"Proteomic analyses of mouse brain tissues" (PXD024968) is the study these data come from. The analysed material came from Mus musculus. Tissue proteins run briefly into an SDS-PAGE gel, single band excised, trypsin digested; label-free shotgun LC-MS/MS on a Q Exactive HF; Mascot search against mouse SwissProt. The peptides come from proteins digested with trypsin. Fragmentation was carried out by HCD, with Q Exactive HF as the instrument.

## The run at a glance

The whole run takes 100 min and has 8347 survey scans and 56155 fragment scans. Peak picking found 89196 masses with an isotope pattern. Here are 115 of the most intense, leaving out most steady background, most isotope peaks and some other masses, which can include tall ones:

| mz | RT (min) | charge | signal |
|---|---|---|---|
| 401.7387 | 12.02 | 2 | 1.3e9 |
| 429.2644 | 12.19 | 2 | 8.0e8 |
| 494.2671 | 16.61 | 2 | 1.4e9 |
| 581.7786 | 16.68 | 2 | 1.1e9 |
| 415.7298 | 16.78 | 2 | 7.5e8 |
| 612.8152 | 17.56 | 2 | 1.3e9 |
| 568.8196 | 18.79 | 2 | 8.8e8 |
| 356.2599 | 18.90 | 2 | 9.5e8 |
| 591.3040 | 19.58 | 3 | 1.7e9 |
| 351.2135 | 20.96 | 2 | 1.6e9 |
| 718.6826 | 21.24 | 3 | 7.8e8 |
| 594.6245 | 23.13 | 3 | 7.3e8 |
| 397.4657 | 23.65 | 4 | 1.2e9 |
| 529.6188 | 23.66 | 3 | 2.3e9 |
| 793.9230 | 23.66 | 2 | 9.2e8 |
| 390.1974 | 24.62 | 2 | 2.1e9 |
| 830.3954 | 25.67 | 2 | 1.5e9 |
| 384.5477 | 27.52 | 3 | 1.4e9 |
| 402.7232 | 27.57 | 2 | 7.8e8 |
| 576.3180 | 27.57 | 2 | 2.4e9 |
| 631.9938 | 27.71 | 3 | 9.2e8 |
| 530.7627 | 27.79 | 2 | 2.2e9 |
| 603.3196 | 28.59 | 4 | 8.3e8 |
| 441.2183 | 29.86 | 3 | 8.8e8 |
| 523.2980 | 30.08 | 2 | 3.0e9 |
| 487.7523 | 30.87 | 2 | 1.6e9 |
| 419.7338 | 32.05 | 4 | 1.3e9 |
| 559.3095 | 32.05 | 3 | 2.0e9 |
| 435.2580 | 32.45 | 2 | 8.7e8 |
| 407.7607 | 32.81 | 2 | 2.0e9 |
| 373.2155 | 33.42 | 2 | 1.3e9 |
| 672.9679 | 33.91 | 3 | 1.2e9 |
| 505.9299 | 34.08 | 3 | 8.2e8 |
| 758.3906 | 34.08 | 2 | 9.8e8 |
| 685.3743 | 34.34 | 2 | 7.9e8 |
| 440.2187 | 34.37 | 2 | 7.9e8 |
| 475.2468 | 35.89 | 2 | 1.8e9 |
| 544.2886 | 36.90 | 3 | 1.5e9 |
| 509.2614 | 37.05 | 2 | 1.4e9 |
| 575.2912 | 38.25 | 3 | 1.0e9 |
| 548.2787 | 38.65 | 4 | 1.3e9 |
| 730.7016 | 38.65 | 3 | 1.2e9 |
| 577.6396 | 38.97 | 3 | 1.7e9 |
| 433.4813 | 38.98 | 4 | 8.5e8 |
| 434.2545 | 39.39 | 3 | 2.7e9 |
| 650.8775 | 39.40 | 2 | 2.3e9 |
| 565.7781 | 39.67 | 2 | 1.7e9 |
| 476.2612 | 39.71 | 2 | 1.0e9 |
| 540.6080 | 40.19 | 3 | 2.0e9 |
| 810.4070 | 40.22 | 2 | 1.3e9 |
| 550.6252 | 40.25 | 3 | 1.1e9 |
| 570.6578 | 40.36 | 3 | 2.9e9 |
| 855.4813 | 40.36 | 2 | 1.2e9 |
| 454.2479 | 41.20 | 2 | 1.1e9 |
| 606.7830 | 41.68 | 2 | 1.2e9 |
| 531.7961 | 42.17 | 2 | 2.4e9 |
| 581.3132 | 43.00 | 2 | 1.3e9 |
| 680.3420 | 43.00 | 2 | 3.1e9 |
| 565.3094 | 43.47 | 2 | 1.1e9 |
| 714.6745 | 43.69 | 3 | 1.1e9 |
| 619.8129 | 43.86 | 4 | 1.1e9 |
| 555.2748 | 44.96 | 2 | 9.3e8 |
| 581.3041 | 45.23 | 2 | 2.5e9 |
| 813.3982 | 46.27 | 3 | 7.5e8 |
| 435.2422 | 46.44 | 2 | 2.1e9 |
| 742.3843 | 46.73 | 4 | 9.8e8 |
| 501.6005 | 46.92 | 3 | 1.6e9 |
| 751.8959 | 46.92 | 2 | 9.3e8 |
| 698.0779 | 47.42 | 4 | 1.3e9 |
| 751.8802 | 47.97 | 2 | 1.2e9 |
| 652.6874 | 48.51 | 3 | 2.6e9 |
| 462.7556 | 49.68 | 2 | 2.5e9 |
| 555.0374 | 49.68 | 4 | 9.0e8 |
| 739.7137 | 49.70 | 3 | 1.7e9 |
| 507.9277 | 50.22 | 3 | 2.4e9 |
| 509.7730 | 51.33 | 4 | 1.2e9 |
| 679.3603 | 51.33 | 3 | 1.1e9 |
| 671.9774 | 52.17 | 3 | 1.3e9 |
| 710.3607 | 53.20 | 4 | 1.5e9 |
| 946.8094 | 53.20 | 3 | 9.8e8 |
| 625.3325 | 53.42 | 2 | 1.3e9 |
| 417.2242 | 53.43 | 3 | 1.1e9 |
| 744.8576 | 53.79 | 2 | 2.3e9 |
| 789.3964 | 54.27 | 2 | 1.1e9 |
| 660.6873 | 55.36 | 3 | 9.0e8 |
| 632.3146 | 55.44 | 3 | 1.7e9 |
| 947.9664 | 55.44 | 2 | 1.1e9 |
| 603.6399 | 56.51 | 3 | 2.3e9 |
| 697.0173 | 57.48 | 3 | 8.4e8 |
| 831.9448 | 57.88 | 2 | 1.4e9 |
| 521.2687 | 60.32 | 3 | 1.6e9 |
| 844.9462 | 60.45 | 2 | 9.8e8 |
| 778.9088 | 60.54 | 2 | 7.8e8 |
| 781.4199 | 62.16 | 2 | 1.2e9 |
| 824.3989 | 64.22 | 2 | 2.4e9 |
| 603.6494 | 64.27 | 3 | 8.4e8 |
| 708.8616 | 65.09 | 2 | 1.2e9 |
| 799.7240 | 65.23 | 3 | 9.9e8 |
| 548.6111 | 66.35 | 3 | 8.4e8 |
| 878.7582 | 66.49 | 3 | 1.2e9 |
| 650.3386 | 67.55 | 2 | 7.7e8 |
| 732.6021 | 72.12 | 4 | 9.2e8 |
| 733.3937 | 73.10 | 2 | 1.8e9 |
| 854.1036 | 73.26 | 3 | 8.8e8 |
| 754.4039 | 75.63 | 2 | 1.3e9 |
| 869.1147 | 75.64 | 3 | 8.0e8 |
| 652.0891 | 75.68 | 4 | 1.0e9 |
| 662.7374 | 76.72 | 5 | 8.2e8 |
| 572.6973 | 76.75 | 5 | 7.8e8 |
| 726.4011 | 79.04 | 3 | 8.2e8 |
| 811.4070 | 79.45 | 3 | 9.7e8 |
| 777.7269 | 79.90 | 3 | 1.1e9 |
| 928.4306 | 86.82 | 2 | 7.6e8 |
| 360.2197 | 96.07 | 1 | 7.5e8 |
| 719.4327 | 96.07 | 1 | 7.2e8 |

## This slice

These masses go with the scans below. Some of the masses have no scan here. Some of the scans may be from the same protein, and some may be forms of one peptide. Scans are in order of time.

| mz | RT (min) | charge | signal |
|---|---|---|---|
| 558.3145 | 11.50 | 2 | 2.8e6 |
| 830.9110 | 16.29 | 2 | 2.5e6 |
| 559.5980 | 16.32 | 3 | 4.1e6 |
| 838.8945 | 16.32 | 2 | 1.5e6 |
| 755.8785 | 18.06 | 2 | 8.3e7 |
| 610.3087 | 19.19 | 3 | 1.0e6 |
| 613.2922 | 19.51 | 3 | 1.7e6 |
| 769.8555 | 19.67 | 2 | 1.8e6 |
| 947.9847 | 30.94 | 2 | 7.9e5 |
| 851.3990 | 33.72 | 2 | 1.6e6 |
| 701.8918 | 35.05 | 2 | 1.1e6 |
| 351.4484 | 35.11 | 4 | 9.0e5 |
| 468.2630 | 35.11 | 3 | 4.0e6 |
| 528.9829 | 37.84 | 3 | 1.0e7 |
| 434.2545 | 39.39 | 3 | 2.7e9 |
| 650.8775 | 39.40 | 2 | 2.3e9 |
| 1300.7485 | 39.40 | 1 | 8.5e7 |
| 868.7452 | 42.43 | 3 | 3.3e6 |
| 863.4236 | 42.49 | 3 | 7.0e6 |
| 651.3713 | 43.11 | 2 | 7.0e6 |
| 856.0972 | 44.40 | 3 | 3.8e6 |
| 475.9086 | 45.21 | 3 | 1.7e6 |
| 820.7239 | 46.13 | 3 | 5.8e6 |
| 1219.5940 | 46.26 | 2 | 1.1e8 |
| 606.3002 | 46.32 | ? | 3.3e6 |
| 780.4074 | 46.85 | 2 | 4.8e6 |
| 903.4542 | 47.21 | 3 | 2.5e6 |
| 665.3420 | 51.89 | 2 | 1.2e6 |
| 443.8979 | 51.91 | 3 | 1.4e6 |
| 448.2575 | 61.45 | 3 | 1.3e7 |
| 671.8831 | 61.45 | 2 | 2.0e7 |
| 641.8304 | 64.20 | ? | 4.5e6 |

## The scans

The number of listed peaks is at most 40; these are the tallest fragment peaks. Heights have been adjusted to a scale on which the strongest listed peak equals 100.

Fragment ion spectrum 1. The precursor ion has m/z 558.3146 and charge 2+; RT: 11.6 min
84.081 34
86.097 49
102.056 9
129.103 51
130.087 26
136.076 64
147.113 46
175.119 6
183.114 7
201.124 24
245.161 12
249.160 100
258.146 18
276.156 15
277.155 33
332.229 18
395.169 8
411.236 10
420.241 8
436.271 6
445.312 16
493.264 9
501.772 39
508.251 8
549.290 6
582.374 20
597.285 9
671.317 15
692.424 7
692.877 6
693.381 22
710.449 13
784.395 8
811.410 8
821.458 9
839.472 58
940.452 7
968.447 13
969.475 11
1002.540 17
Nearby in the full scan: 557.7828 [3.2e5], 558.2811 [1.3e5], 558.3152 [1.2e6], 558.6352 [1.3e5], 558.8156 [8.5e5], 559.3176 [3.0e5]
Suggested sequence: IYIDRSAKK and a sodium ion in place of a proton (+21.982 Da), position not fixed by the fragments 0.40
Source protein: Predicted gene, 61592 (Gm61592, A0ABA7IW14), if the peptide is right
Marked peaks:
84.081 34 imm(K-NH3)
86.097 49 imm(L/I)
102.056 9 ?
129.103 51 y1-H2O
130.087 26 y1-NH3
136.076 64 imm(Y)
147.113 46 y1
175.119 6 ?
183.114 7 ?
201.124 24 ?
245.161 12 ?
249.160 100 a2
258.146 18 ?
276.156 15 ?
277.155 33 b2
332.229 18 ?
395.169 8 ?
411.236 10 y7-H2O++
420.241 8 y7++
436.271 6 ?
445.312 16 ?
493.264 9 y8-NH3++
501.772 39 y8++
508.251 8 ?
549.290 6 ?
582.374 20 ?
597.285 9 ?
671.317 15 ?
692.424 7 ?
692.877 6 ?
693.381 22 ?
710.449 13 ?
784.395 8 ?
811.410 8 ?
821.458 9 y7-H2O
839.472 58 y7
940.452 7 ?
968.447 13 ?
969.475 11 ?
1002.540 17 y8

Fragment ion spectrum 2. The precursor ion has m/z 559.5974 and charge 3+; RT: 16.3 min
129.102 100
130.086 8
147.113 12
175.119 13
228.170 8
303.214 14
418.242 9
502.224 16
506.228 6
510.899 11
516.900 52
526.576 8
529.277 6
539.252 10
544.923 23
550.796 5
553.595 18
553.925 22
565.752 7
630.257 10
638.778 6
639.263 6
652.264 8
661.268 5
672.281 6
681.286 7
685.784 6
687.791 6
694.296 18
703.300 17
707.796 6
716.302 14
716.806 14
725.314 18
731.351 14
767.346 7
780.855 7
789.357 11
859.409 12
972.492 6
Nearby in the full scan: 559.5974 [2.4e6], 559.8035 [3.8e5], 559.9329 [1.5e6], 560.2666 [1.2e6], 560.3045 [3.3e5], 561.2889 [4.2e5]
Suggested sequence: VKELTYQTEEDRK, carrying a calcium ion in place of two protons (+37.947 Da) at an undetermined site 0.90
Source protein: Myosin-4 (Myh4, Q5SX39) (or a close relative)
Marked peaks:
129.102 100 y1-H2O
130.086 8 y1-NH3
147.113 12 y1
175.119 13 ?
228.170 8 b2
303.214 14 y2
418.242 9 y3
502.224 16 ?
506.228 6 ?
510.899 11 ?
516.900 52 ?
526.576 8 y12+++
529.277 6 y4-H2O
539.252 10 ?
544.923 23 ?
550.796 5 ?
553.595 18 prec-H2O+++
553.925 22 prec-NH3+++
565.752 7 b9++
630.257 10 ?
638.778 6 ?
639.263 6 ?
652.264 8 ?
661.268 5 ?
672.281 6 ?
681.286 7 ?
685.784 6 ?
687.791 6 b11++
694.296 18 ?
703.300 17 ?
707.796 6 ?
716.302 14 y11-H2O++
716.806 14 y11-NH3++
725.314 18 y11++
731.351 14 ?
767.346 7 ?
780.855 7 ?
789.357 11 y12++
859.409 12 ?
972.492 6 ?

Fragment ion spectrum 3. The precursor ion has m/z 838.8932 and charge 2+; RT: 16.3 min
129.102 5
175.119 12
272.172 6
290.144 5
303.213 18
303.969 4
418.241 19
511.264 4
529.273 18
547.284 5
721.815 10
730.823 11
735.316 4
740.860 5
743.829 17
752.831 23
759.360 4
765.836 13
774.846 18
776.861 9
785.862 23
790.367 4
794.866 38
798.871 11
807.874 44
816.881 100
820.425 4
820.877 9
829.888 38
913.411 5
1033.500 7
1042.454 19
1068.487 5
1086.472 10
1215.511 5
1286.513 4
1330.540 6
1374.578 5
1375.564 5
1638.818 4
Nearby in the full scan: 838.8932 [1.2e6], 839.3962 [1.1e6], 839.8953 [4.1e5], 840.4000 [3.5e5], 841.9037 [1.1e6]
Suggested sequence: VKELTYQTEEDRK with a calcium ion in place of two protons (+37.947 Da) (unlocalised) 0.30 or KVELTYQTEEDRK plus a calcium ion in place of two protons (+37.947 Da), site not determined 0.10
Source protein: Myosin-4 (Myh4, Q5SX39) (or a close relative), if the peptide is right
Marked peaks, assuming the first:
129.102 5 y1-H2O
175.119 12 ?
272.172 6 ?
290.144 5 ?
303.213 18 y2
303.969 4 ?
418.241 19 y3
511.264 4 ?
529.273 18 y4-H2O
547.284 5 y4
721.815 10 ?
730.823 11 ?
735.316 4 ?
740.860 5 ?
743.829 17 ?
752.831 23 ?
759.360 4 y6-H2O
765.836 13 b12++
774.846 18 ?
776.861 9 ?
785.862 23 ?
790.367 4 ?
794.866 38 ?
798.871 11 ?
807.874 44 ?
816.881 100 ?
820.425 4 ?
820.877 9 ?
829.888 38 prec-H2O++
913.411 5 ?
1033.500 7 ?
1042.454 19 ?
1068.487 5 y8
1086.472 10 ?
1215.511 5 ?
1286.513 4 ?
1330.540 6 ?
1374.578 5 b11
1375.564 5 ?
1638.818 4 ?

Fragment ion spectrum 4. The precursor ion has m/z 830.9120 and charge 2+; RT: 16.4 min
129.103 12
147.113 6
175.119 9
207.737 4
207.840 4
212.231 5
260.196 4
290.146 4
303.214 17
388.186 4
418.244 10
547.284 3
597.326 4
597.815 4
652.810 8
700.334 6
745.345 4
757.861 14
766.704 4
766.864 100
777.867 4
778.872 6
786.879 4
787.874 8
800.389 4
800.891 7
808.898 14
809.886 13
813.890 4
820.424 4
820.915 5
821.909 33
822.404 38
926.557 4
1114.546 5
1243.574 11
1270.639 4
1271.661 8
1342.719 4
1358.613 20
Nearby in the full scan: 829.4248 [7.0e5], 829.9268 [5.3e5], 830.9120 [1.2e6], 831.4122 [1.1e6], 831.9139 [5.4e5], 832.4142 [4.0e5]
Suggested sequence: unidentified

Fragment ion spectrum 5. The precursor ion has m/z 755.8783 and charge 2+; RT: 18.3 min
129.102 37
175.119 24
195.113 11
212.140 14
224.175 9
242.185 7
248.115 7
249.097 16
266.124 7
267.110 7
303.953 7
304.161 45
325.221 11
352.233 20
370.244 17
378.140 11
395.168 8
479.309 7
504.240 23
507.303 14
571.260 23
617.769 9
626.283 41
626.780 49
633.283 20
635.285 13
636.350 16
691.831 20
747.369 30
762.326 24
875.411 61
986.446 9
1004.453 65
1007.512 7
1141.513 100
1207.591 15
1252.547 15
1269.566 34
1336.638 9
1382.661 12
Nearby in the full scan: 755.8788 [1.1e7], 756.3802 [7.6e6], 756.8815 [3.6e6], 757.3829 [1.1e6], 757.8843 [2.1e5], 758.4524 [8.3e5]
Suggested sequence: KIQHELEEAEER 0.50 or KLQHELEEAEER 0.50
Source protein: Myosin-4 (Myh4, Q5SX39) (or a close relative)
Marked peaks, assuming the first:
129.102 37 ?
175.119 24 y1
195.113 11 ?
212.140 14 ?
224.175 9 b2-H2O
242.185 7 b2
248.115 7 ?
249.097 16 internal HE-H2O
266.124 7 internal QH
267.110 7 internal HE
303.953 7 ?
304.161 45 y2
325.221 11 ?
352.233 20 b3-H2O
370.244 17 b3
378.140 11 ?
395.168 8 internal QHE
479.309 7 a4
504.240 23 y4
507.303 14 b4
571.260 23 y9++
617.769 9 ?
626.283 41 y10-H2O++
626.780 49 y10-NH3++
633.283 20 y5
635.285 13 y10++
636.350 16 b5
691.831 20 y11++
747.369 30 prec-NH3++
762.326 24 y6
875.411 61 y7
986.446 9 y8-H2O
1004.453 65 y8
1007.512 7 b8
1141.513 100 y9
1207.591 15 b10
1252.547 15 y10-NH3
1269.566 34 y10
1336.638 9 b11
1382.661 12 y11

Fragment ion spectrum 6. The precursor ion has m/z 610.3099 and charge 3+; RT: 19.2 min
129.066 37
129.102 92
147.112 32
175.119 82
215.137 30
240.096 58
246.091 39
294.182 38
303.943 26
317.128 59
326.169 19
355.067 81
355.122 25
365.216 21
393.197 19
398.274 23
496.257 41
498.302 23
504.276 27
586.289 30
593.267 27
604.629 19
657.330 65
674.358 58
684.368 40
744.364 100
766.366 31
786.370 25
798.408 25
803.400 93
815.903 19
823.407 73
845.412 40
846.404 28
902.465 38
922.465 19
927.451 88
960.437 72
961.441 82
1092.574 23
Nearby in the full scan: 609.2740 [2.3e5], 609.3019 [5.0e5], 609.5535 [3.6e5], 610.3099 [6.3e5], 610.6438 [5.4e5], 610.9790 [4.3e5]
Suggested sequence: VRELE[Carbamidomethyl]NEVENEQKR 0.70
Source protein: Myosin-4 (Myh4, Q5SX39), if the peptide is right
Marked peaks:
129.066 37 ?
129.102 92 ?
147.112 32 ?
175.119 82 y1
215.137 30 ?
240.096 58 ?
246.091 39 ?
294.182 38 ?
303.943 26 ?
317.128 59 ?
326.169 19 ?
355.067 81 ?
355.122 25 ?
365.216 21 ?
393.197 19 y6-H2O++
398.274 23 ?
496.257 41 ?
498.302 23 b4
504.276 27 ?
586.289 30 ?
593.267 27 ?
604.629 19 prec-NH3+++
657.330 65 y5-NH3
674.358 58 y5
684.368 40 b5
744.364 100 ?
766.366 31 ?
786.370 25 y6-NH3
798.408 25 b6
803.400 93 y6
815.903 19 ?
823.407 73 ?
845.412 40 ?
846.404 28 ?
902.465 38 y7
922.465 19 ?
927.451 88 b7
960.437 72 ?
961.441 82 ?
1092.574 23 ?

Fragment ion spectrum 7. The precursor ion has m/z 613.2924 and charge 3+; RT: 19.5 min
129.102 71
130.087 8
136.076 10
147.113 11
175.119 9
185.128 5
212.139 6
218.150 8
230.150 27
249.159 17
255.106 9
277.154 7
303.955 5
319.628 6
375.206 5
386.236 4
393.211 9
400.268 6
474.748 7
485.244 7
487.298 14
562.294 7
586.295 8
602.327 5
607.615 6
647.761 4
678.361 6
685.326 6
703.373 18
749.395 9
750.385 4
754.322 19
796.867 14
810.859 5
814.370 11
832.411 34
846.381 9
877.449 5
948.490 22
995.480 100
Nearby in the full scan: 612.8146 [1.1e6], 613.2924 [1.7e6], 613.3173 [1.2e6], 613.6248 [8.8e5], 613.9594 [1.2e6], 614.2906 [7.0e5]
Suggested sequence: RQAEEAEEQSNVNLAK with a sodium ion in place of a proton (+21.982 Da) (unlocalised) 0.40
Source protein: Myosin-4 (Myh4, Q5SX39) (or a close relative), if the peptide is right
Marked peaks:
129.102 71 y1-H2O
130.087 8 y1-NH3
136.076 10 ?
147.113 11 y1
175.119 9 ?
185.128 5 ?
212.139 6 ?
218.150 8 y2
230.150 27 ?
249.159 17 ?
255.106 9 ?
277.154 7 ?
303.955 5 ?
319.628 6 ?
375.206 5 ?
386.236 4 ?
393.211 9 ?
400.268 6 ?
474.748 7 ?
485.244 7 b4
487.298 14 ?
562.294 7 ?
586.295 8 ?
602.327 5 ?
607.615 6 prec-NH3+++
647.761 4 b11++
678.361 6 ?
685.326 6 b6
703.373 18 ?
749.395 9 ?
750.385 4 ?
754.322 19 b13++
796.867 14 ?
810.859 5 b14++
814.370 11 b7
832.411 34 ?
846.381 9 b15++
877.449 5 ?
948.490 22 ?
995.480 100 ?

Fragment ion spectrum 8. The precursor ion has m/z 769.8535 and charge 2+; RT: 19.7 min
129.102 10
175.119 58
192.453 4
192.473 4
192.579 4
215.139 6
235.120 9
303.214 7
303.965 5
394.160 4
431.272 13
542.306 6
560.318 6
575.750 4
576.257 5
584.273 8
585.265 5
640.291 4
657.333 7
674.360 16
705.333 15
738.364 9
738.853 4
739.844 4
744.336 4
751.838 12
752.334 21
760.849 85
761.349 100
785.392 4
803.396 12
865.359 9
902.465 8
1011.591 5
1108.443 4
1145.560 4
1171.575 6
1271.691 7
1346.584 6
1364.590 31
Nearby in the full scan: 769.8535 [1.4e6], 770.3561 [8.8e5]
Suggested sequence: ELENEVENEQKR and a sodium ion in place of a proton (+21.982 Da), position not fixed by the fragments 0.90
Source protein: Myosin-4 (Myh4, Q5SX39)
Marked peaks:
129.102 10 ?
175.119 58 y1
192.453 4 ?
192.473 4 ?
192.579 4 ?
215.139 6 ?
235.120 9 ?
303.214 7 y2
303.965 5 ?
394.160 4 b3
431.272 13 y3
542.306 6 y4-H2O
560.318 6 y4
575.750 4 ?
576.257 5 ?
584.273 8 ?
585.265 5 ?
640.291 4 ?
657.333 7 y5-NH3
674.360 16 y5
705.333 15 ?
738.364 9 ?
738.853 4 ?
739.844 4 ?
744.336 4 ?
751.838 12 ?
752.334 21 ?
760.849 85 prec-H2O++
761.349 100 prec-NH3++
785.392 4 y6-H2O
803.396 12 y6
865.359 9 b7
902.465 8 y7
1011.591 5 ?
1108.443 4 b9
1145.560 4 y9
1171.575 6 ?
1271.691 7 ?
1346.584 6 b11-H2O
1364.590 31 b11

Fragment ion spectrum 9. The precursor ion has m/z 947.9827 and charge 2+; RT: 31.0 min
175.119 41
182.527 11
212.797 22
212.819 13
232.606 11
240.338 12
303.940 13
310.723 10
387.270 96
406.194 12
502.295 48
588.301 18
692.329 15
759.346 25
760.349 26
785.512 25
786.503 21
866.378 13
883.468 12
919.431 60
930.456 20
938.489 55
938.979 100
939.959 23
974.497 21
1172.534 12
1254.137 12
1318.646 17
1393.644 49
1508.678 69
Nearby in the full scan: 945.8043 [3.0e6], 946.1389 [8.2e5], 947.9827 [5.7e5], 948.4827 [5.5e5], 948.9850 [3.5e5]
Suggested sequence: ELTYQTEEDRKN[Deamidated]VLR 0.60
Source protein: Myosin-4 (Myh4, Q5SX39) (or a close relative), if the peptide is right
Marked peaks:
175.119 41 y1
182.527 11 ?
212.797 22 ?
212.819 13 ?
232.606 11 ?
240.338 12 ?
303.940 13 ?
310.723 10 ?
387.270 96 y3
406.194 12 ?
502.295 48 y4
588.301 18 ?
692.329 15 ?
759.346 25 ?
760.349 26 ?
785.512 25 ?
786.503 21 y6
866.378 13 ?
883.468 12 y14++
919.431 60 ?
930.456 20 ?
938.489 55 ?
938.979 100 prec-H2O++
939.959 23 ?
974.497 21 ?
1172.534 12 ?
1254.137 12 ?
1318.646 17 ?
1393.644 49 b11
1508.678 69 b12

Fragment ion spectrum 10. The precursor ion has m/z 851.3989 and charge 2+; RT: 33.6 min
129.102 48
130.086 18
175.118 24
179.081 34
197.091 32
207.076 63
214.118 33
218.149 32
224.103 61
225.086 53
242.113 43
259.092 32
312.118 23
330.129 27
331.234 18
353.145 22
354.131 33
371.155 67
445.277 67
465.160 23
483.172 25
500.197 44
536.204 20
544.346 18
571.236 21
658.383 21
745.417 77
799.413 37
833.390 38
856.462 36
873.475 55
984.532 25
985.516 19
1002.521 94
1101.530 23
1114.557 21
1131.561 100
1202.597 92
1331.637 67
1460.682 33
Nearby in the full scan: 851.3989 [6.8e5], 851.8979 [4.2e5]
Suggested sequence: [Acetyl]-QAEEAEEQSNVNLAK 0.30
Source protein: Myosin-4 (Myh4, Q5SX39) (or a close relative), if the peptide is right
Marked peaks:
129.102 48 y1-H2O
130.086 18 y1-NH3
175.118 24 ?
179.081 34 ?
197.091 32 ?
207.076 63 ?
214.118 33 a2
218.149 32 y2
224.103 61 b2-H2O
225.086 53 b2-NH3
242.113 43 b2
259.092 32 internal EE
312.118 23 internal AEE-H2O
330.129 27 internal AEE
331.234 18 y3
353.145 22 b3-H2O
354.131 33 b3-NH3
371.155 67 b3
445.277 67 y4
465.160 23 ?
483.172 25 b4-NH3
500.197 44 b4
536.204 20 ?
544.346 18 y5
571.236 21 b5
658.383 21 y6
745.417 77 y7
799.413 37 ?
833.390 38 ?
856.462 36 ?
873.475 55 y8
984.532 25 ?
985.516 19 ?
1002.521 94 y9
1101.530 23 ?
1114.557 21 ?
1131.561 100 y10
1202.597 92 y11
1331.637 67 y12
1460.682 33 y13

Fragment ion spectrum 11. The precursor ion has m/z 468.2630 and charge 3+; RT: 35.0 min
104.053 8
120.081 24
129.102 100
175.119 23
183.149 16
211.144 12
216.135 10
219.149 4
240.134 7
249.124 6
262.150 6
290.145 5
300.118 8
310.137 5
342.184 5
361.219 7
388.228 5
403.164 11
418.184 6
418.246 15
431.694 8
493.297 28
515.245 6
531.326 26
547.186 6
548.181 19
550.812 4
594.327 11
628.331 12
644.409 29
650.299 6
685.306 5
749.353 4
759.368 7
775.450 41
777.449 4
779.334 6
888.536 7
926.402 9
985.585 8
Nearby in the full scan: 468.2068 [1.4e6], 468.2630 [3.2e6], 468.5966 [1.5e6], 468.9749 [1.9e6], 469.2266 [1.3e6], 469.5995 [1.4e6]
Suggested sequence: SKSDPIMLLKDR 0.99
Source protein: Pyruvate dehydrogenase E1 component subunit alpha, somatic form, mitochondrial (Pdha1, P35486)
Marked peaks:
104.053 8 imm(M)
120.081 24 ?
129.102 100 ?
175.119 23 y1
183.149 16 internal PI-CO
211.144 12 internal PI
216.135 10 b2
219.149 4 ?
240.134 7 ?
249.124 6 b5-H2O++
262.150 6 ?
290.145 5 y2
300.118 8 internal SDP
310.137 5 ?
342.184 5 internal PIM
361.219 7 ?
388.228 5 y6++
403.164 11 ?
418.184 6 ?
418.246 15 y3
431.694 8 ?
493.297 28 y8++
515.245 6 b5
531.326 26 y4
547.186 6 ?
548.181 19 ?
550.812 4 y9++
594.327 11 y10++
628.331 12 b6
644.409 29 y5
650.299 6 ?
685.306 5 ?
749.353 4 ?
759.368 7 b7
775.450 41 y6
777.449 4 ?
779.334 6 ?
888.536 7 y7
926.402 9 ?
985.585 8 y8

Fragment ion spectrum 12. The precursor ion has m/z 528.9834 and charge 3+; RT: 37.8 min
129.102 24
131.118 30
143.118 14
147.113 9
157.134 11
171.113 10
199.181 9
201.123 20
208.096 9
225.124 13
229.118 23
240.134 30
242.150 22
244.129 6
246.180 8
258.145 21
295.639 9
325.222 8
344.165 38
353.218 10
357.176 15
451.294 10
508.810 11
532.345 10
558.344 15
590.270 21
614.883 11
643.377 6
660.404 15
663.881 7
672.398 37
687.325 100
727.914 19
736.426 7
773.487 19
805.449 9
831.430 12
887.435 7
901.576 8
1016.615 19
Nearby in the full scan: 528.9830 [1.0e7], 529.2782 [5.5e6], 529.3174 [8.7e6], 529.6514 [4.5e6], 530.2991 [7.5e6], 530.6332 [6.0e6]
Suggested sequence: LQDLVDKLQTK[Carbamidomethyl]VK 0.75
Source protein: Myosin-4 (Myh4, Q5SX39), if the peptide is right
Marked peaks:
129.102 24 y1-H2O
131.118 30 ?
143.118 14 ?
147.113 9 y1
157.134 11 ?
171.113 10 ?
199.181 9 ?
201.123 20 ?
208.096 9 ?
225.124 13 b2-NH3
229.118 23 ?
240.134 30 ?
242.150 22 b2
244.129 6 ?
246.180 8 y2
258.145 21 ?
295.639 9 ?
325.222 8 ?
344.165 38 ?
353.218 10 ?
357.176 15 b3
451.294 10 y7++
508.810 11 y8++
532.345 10 y4
558.344 15 y9++
590.270 21 ?
614.883 11 y10++
643.377 6 y5-NH3
660.404 15 y5
663.881 7 y11-NH3++
672.398 37 y11++
687.325 100 ?
727.914 19 y12-NH3++
736.426 7 y12++
773.487 19 y6
805.449 9 ?
831.430 12 ?
887.435 7 ?
901.576 8 y7
1016.615 19 y8

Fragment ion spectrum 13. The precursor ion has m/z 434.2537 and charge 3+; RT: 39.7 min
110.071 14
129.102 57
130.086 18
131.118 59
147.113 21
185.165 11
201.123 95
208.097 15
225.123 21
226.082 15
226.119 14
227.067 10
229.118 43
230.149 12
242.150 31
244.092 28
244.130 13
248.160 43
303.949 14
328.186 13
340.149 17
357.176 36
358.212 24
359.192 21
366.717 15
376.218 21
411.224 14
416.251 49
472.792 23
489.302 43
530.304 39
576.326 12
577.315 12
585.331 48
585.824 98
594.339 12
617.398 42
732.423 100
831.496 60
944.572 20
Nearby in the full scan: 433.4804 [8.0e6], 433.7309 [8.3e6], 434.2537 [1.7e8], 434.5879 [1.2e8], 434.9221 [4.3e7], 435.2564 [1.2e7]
Suggested sequence: LQDLVDKLQTK 0.99
Source protein: Myosin-4 (Myh4, Q5SX39)
Marked peaks:
110.071 14 ?
129.102 57 y1-H2O
130.086 18 y1-NH3
131.118 59 ?
147.113 21 y1
185.165 11 ?
201.123 95 internal DL-CO
208.097 15 ?
225.123 21 b2-NH3
226.082 15 ?
226.119 14 ?
227.067 10 ?
229.118 43 internal DL
230.149 12 y2-H2O
242.150 31 b2
244.092 28 internal QD
244.130 13 internal DK
248.160 43 y2
303.949 14 ?
328.186 13 internal DLV
340.149 17 b3-NH3
357.176 36 b3
358.212 24 y3-H2O
359.192 21 y3-NH3
366.717 15 y6++
376.218 21 y3
411.224 14 ?
416.251 49 y7++
472.792 23 y8++
489.302 43 y4
530.304 39 y9++
576.326 12 ?
577.315 12 ?
585.331 48 y10-H2O++
585.824 98 y10-NH3++
594.339 12 y10++
617.398 42 y5
732.423 100 y6
831.496 60 y7
944.572 20 y8

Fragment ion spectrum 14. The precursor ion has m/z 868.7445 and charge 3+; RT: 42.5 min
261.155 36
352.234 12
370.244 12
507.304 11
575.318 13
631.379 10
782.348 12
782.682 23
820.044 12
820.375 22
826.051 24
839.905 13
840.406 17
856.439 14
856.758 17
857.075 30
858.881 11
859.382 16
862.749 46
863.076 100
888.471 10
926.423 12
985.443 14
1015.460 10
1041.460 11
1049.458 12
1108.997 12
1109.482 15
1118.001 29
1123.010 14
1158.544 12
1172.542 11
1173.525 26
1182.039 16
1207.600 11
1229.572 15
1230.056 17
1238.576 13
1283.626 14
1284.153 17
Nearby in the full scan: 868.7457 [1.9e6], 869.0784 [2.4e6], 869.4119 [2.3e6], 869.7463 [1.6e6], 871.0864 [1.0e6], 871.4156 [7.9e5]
Suggested sequence: KIQHELEEAEERADIAESQVNK, carrying a calcium ion in place of two protons (+37.947 Da) at an undetermined site 0.45 or KLQHELEEAEERADIAESQVNK + a calcium ion in place of two protons (+37.947 Da) (site open) 0.45
Source protein: Myosin-4 (Myh4, Q5SX39) (or a close relative)
Marked peaks, assuming the first:
261.155 36 y2
352.234 12 b3-H2O
370.244 12 b3
507.304 11 b4
575.318 13 y5
631.379 10 ?
782.348 12 ?
782.682 23 ?
820.044 12 ?
820.375 22 ?
826.051 24 y21+++
839.905 13 ?
840.406 17 ?
856.439 14 ?
856.758 17 ?
857.075 30 ?
858.881 11 b14++
859.382 16 b14++ iso1
862.749 46 prec-H2O+++
863.076 100 prec-NH3+++
888.471 10 y8
926.423 12 ?
985.443 14 ?
1015.460 10 b17++
1041.460 11 y9
1049.458 12 y18++
1108.997 12 y19-H2O++
1109.482 15 y19-NH3++
1118.001 29 y19++
1123.010 14 b19++
1158.544 12 ?
1172.542 11 b20++
1173.525 26 y20-NH3++
1182.039 16 y20++
1207.600 11 b10
1229.572 15 b21++
1230.056 17 y21-NH3++
1238.576 13 y21++
1283.626 14 ?
1284.153 17 ?

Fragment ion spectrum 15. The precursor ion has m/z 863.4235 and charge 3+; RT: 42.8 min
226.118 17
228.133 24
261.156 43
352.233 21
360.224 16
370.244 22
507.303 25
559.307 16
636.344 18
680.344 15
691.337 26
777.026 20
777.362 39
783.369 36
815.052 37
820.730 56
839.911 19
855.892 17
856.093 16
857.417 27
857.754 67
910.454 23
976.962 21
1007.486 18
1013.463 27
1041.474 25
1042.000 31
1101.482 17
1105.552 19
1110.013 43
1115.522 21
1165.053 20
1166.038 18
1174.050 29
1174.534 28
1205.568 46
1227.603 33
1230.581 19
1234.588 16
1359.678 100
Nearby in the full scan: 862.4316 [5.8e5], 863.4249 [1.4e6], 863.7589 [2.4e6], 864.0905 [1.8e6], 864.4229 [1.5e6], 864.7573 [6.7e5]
Suggested sequence: KIQHELEEAEERADIAESQVNK with a sodium ion in place of a proton (+21.982 Da); the site is not settled 0.20 or KLQHELEEAEERADIAESQVNK and a sodium ion in place of a proton (+21.982 Da), position not fixed by the fragments 0.20
Source protein: Myosin-4 (Myh4, Q5SX39) (or a close relative), if the peptide is right
Marked peaks, assuming the first:
226.118 17 ?
228.133 24 internal QV
261.156 43 y2
352.233 21 b3-H2O
360.224 16 y3
370.244 22 b3
507.303 25 b4
559.307 16 ?
636.344 18 b5
680.344 15 y12++
691.337 26 ?
777.026 20 ?
777.362 39 ?
783.369 36 ?
815.052 37 ?
820.730 56 ?
839.911 19 ?
855.892 17 y15++
856.093 16 ?
857.417 27 prec-H2O+++
857.754 67 prec-NH3+++
910.454 23 ?
976.962 21 y17++
1007.486 18 b17++
1013.463 27 ?
1041.474 25 y18++
1042.000 31 ?
1101.482 17 ?
1105.552 19 ?
1110.013 43 y19++
1115.522 21 ?
1165.053 20 ?
1166.038 18 ?
1174.050 29 y20++
1174.534 28 ?
1205.568 46 ?
1227.603 33 ?
1230.581 19 y21++
1234.588 16 ?
1359.678 100 y12

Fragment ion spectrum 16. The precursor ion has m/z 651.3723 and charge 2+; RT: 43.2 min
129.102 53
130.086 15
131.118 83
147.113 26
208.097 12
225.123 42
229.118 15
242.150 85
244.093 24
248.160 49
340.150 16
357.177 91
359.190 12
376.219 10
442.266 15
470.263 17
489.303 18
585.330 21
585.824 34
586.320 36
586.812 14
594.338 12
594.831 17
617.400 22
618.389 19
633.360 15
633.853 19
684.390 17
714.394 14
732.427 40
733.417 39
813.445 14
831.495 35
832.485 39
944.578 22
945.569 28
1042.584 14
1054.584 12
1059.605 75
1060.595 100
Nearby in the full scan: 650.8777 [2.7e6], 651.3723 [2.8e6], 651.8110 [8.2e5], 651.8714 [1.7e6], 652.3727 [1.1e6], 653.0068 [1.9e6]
Suggested sequence: unidentified

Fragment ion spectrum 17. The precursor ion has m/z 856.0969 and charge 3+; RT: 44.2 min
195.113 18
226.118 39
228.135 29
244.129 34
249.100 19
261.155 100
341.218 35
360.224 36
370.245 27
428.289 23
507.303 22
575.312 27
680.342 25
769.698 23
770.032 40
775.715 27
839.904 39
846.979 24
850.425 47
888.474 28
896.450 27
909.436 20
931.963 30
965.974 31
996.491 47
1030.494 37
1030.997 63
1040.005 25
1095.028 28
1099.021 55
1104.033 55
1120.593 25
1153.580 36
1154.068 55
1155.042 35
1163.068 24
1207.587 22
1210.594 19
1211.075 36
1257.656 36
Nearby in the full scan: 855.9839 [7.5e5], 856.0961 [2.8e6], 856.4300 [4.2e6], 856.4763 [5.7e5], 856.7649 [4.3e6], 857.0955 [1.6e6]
Suggested sequence: KIQHELEEAEERADIAESQVNK 0.50 or KLQHELEEAEERADIAESQVNK 0.50
Source protein: Myosin-4 (Myh4, Q5SX39) (or a close relative)
Marked peaks, assuming the first:
195.113 18 ?
226.118 39 ?
228.135 29 internal QV
244.129 34 y2-NH3
249.100 19 ?
261.155 100 y2
341.218 35 ?
360.224 36 y3
370.245 27 b3
428.289 23 ?
507.303 22 b4
575.312 27 y5
680.342 25 y12++
769.698 23 ?
770.032 40 ?
775.715 27 ?
839.904 39 b14++
846.979 24 ?
850.425 47 prec-NH3+++
888.474 28 y8
896.450 27 b15++
909.436 20 y16++
931.963 30 b16++
965.974 31 y17++
996.491 47 b17++
1030.494 37 y18++
1030.997 63 b18-H2O++
1040.005 25 b18++
1095.028 28 b19-H2O++
1099.021 55 y19++
1104.033 55 b19++
1120.593 25 ?
1153.580 36 b20++
1154.068 55 y20-H2O++
1155.042 35 ?
1163.068 24 y20++
1207.587 22 b10
1210.594 19 b21++
1211.075 36 y21-NH3++
1257.656 36 ?

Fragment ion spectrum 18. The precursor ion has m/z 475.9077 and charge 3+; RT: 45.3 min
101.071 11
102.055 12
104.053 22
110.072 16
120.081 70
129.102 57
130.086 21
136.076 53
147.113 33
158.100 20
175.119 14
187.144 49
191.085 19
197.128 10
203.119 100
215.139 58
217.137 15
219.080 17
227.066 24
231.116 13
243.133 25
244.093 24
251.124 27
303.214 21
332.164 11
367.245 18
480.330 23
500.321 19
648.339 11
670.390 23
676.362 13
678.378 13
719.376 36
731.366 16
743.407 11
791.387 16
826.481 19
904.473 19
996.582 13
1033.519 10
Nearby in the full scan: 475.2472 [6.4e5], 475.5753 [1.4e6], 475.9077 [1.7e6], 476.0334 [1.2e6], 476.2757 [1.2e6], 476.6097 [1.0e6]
Suggested sequence: no peptide assigned

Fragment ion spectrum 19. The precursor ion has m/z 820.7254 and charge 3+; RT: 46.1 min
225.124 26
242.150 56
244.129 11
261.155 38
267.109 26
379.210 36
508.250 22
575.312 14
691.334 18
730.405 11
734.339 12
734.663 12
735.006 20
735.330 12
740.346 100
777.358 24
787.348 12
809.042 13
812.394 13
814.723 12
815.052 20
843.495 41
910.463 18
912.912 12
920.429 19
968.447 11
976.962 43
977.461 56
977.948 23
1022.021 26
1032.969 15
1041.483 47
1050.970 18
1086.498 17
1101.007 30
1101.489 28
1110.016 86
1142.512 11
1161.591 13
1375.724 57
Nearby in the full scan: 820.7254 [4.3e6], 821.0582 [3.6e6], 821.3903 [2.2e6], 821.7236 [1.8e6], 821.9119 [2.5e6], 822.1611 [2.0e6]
Suggested sequence: no reliable match

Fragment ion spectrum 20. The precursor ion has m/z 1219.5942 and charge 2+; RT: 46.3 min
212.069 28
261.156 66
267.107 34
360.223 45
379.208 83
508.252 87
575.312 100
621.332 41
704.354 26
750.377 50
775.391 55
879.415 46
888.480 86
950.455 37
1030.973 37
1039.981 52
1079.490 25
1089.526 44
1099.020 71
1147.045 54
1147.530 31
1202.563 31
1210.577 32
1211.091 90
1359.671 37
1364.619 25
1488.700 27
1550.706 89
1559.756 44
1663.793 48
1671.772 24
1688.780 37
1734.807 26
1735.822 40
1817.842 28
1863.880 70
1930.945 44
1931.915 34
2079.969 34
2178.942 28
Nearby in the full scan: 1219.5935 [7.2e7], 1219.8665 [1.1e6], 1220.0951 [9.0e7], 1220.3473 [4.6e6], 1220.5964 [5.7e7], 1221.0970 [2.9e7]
Suggested sequence: IQHELEEAEERADIAESQVNK 0.50 or LQHELEEAEERADIAESQVNK 0.50
Source protein: Myosin-4 (Myh4, Q5SX39) (or a close relative)
Marked peaks, assuming the first:
212.069 28 ?
261.156 66 y2
267.107 34 internal HE
360.223 45 y3
379.208 83 b3
508.252 87 b4
575.312 100 y5
621.332 41 b5
704.354 26 y6
750.377 50 b6
775.391 55 y7
879.415 46 b7
888.480 86 y8
950.455 37 b8
1030.973 37 b18-H2O++
1039.981 52 b18++
1079.490 25 b9
1089.526 44 b19++
1099.020 71 y19++
1147.045 54 ?
1147.530 31 ?
1202.563 31 ?
1210.577 32 prec-H2O++
1211.091 90 prec-NH3++
1359.671 37 y12
1364.619 25 b11
1488.700 27 y13
1550.706 89 b13
1559.756 44 y14
1663.793 48 b14
1671.772 24 y15-NH3
1688.780 37 y15
1734.807 26 b15
1735.822 40 b15 iso1
1817.842 28 y16
1863.880 70 b16
1930.945 44 y17
1931.915 34 ?
2079.969 34 ?
2178.942 28 ?

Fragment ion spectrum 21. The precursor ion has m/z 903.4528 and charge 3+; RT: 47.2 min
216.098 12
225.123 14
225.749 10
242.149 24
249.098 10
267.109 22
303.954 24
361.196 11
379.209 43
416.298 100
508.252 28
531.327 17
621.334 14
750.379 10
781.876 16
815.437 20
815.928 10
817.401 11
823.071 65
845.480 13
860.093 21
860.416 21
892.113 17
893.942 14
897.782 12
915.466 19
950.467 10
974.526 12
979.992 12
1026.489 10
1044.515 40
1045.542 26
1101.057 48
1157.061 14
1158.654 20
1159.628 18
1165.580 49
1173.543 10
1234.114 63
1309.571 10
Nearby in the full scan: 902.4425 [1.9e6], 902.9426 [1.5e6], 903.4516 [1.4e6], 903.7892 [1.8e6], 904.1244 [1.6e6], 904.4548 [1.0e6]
Suggested sequence: IQHELEEAEERADIAESQVN[Deamidated]KLR 0.50 or LQHELEEAEERADIAESQVN[Deamidated]KLR 0.50
Source protein: Myosin-4 (Myh4, Q5SX39) (or a close relative)
Marked peaks, assuming the first:
216.098 12 internal SQ
225.123 14 b2-NH3
225.749 10 ?
242.149 24 b2
249.098 10 internal HE-H2O
267.109 22 internal HE
303.954 24 ?
361.196 11 b3-H2O
379.209 43 b3
416.298 100 y3
508.252 28 b4
531.327 17 y4
621.334 14 b5
750.379 10 b6
781.876 16 ?
815.437 20 y14++
815.928 10 ?
817.401 11 ?
823.071 65 y21+++
845.480 13 y7
860.093 21 ?
860.416 21 ?
892.113 17 ?
893.942 14 ?
897.782 12 prec-NH3+++
915.466 19 y16++
950.467 10 b8
974.526 12 y8
979.992 12 y17++
1026.489 10 ?
1044.515 40 y18++
1045.542 26 ?
1101.057 48 y19++
1157.061 14 y20-NH3++
1158.654 20 y10
1159.628 18 ?
1165.580 49 y20++
1173.543 10 ?
1234.114 63 y21++
1309.571 10 ?

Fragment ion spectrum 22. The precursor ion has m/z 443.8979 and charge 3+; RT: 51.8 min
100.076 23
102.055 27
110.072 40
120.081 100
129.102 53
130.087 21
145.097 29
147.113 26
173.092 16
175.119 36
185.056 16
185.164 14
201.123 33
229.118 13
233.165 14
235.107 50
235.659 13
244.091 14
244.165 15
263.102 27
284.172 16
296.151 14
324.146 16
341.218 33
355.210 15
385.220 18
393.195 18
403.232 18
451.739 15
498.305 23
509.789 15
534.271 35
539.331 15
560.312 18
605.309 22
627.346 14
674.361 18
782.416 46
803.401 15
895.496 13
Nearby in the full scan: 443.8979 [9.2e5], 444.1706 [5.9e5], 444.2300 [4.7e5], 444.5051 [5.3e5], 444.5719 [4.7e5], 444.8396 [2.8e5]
Suggested sequence: ATDFIDQALAHK 0.99
Source protein: Dual specificity protein phosphatase 3 (Dusp3, Q9D7X3)
Marked peaks:
100.076 23 ?
102.055 27 ?
110.072 40 imm(H)
120.081 100 imm(F)
129.102 53 y1-H2O
130.087 21 y1-NH3
145.097 29 a2
147.113 26 y1
173.092 16 b2
175.119 36 ?
185.056 16 ?
185.164 14 ?
201.123 33 ?
229.118 13 ?
233.165 14 ?
235.107 50 ?
235.659 13 ?
244.091 14 ?
244.165 15 ?
263.102 27 ?
284.172 16 y2
296.151 14 ?
324.146 16 ?
341.218 33 ?
355.210 15 y3
385.220 18 ?
393.195 18 ?
403.232 18 ?
451.739 15 ?
498.305 23 ?
509.789 15 ?
534.271 35 ?
539.331 15 y5
560.312 18 ?
605.309 22 ?
627.346 14 ?
674.361 18 ?
782.416 46 y7
803.401 15 ?
895.496 13 y8

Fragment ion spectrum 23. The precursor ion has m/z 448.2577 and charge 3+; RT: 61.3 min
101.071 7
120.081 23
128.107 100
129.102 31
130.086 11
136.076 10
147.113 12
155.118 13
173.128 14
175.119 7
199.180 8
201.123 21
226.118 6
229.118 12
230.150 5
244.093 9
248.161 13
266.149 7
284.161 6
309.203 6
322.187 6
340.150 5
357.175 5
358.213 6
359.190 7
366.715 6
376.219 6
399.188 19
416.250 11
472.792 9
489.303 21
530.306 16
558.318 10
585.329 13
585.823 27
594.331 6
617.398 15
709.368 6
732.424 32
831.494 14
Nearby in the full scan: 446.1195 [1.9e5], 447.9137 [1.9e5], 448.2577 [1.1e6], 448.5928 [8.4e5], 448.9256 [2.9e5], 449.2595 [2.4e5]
Compared with scan 13, the neutral mass is about 42.01 Da heavier. The peaks in common include scan 13's y5, y6, y6++, y7, y7++, y8++, y9++ and y10++. Moved by the same mass: that scan's b2 to 284.161, b3 to 399.188.
Suggested sequence: [Acetyl]-LQDLVDKLQTK 0.85
Source protein: Myosin-4 (Myh4, Q5SX39)
Marked peaks:
101.071 7 imm(Q)
120.081 23 ?
128.107 100 a1
129.102 31 y1-H2O
130.086 11 y1-NH3
136.076 10 ?
147.113 12 y1
155.118 13 ?
173.128 14 ?
175.119 7 ?
199.180 8 ?
201.123 21 internal DL-CO
226.118 6 ?
229.118 12 internal DL
230.150 5 y2-H2O
244.093 9 internal QD
248.161 13 y2
266.149 7 b2-H2O
284.161 6 b2
309.203 6 y5++
322.187 6 ?
340.150 5 ?
357.175 5 internal QDL
358.213 6 y3-H2O
359.190 7 y3-NH3
366.715 6 y6++
376.219 6 y3
399.188 19 b3
416.250 11 y7++
472.792 9 y8++
489.303 21 y4
530.306 16 y9++
558.318 10 ?
585.329 13 y10-H2O++
585.823 27 y10-NH3++
594.331 6 y10++
617.398 15 y5
709.368 6 ?
732.424 32 y6
831.494 14 y7

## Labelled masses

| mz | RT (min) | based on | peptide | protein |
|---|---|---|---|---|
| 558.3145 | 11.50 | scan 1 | IYIDRSAKK with a sodium ion in place of a proton (+21.982 Da) (unlocalised) (only a guess) | Predicted gene, 61592 (A0ABA7IW14), if the peptide is right |
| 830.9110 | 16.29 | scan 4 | unassigned | - |
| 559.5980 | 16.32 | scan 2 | VKELTYQTEEDRK and a calcium ion in place of two protons (+37.947 Da), position not fixed by the fragments | Myh4 (or a close relative) |
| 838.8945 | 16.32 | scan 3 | VKELTYQTEEDRK plus a calcium ion in place of two protons (+37.947 Da), site not determined (only a guess) | Myh4 (or a close relative), if the peptide is right |
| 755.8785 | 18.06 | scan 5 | KIQHELEEAEER (I or L uncertain) | Myh4 (or a close relative) |
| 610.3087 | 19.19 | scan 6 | VRELE[Carbamidomethyl]NEVENEQKR (uncertain) | Myh4, if the peptide is right |
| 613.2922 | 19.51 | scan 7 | RQAEEAEEQSNVNLAK plus a sodium ion in place of a proton (+21.982 Da), site not determined (only a guess) | Myh4 (or a close relative), if the peptide is right |
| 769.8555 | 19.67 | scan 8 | ELENEVENEQKR and a sodium ion in place of a proton (+21.982 Da), position not fixed by the fragments | Myh4 |
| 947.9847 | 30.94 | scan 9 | ELTYQTEEDRKN[Deamidated]VLR (uncertain) | Myh4 (or a close relative), if the peptide is right |
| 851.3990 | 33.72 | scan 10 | [Acetyl]-QAEEAEEQSNVNLAK (only a guess) | Myh4 (or a close relative), if the peptide is right |
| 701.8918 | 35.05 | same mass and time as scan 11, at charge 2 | SKSDPIMLLKDR | Pdha1 |
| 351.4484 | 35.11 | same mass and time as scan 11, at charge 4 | SKSDPIMLLKDR | Pdha1 |
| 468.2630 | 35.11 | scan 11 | SKSDPIMLLKDR | Pdha1 |
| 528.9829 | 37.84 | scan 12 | LQDLVDKLQTK[Carbamidomethyl]VK (uncertain) | Myh4, if the peptide is right |
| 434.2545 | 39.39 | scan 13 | LQDLVDKLQTK | Myh4 |
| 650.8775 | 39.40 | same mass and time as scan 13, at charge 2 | LQDLVDKLQTK | Myh4 |
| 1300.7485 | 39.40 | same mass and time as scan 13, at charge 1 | LQDLVDKLQTK | Myh4 |
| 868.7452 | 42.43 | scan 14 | KIQHELEEAEERADIAESQVNK + a calcium ion in place of two protons (+37.947 Da) (site open) (I or L uncertain) | Myh4 (or a close relative) |
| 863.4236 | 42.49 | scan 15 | KIQHELEEAEERADIAESQVNK with a sodium ion in place of a proton (+21.982 Da); the site is not settled (only a guess) | Myh4 (or a close relative), if the peptide is right |
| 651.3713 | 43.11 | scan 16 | unassigned | - |
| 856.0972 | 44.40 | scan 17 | KIQHELEEAEERADIAESQVNK (I or L uncertain) | Myh4 (or a close relative) |
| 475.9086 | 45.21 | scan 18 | unassigned | - |
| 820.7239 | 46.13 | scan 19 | unassigned | - |
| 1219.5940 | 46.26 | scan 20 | IQHELEEAEERADIAESQVNK (I or L uncertain) | Myh4 (or a close relative) |
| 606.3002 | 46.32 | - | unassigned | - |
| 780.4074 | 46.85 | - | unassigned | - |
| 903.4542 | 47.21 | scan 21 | IQHELEEAEERADIAESQVN[Deamidated]KLR (I or L uncertain) | Myh4 (or a close relative) |
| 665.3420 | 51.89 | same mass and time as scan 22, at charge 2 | ATDFIDQALAHK | Dusp3 |
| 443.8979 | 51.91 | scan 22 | ATDFIDQALAHK | Dusp3 |
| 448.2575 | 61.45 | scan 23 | [Acetyl]-LQDLVDKLQTK | Myh4 |
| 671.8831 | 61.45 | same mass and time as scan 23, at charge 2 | [Acetyl]-LQDLVDKLQTK | Myh4 |
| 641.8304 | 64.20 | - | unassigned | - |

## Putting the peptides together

- Scans 2, 5, 8, 13, 14, 17, 20, 21 and 23: 7 peptides of Myosin-4 (Myh4, Q5SX39). These scans cover residues 1825-1836, 1851-1863, 1868-1878 and 1902-1925 of its 1939 residues. 5 of the peptides could also come from a close relative. Scans 3, 6, 7, 9, 10, 12 and 15 may belong here too.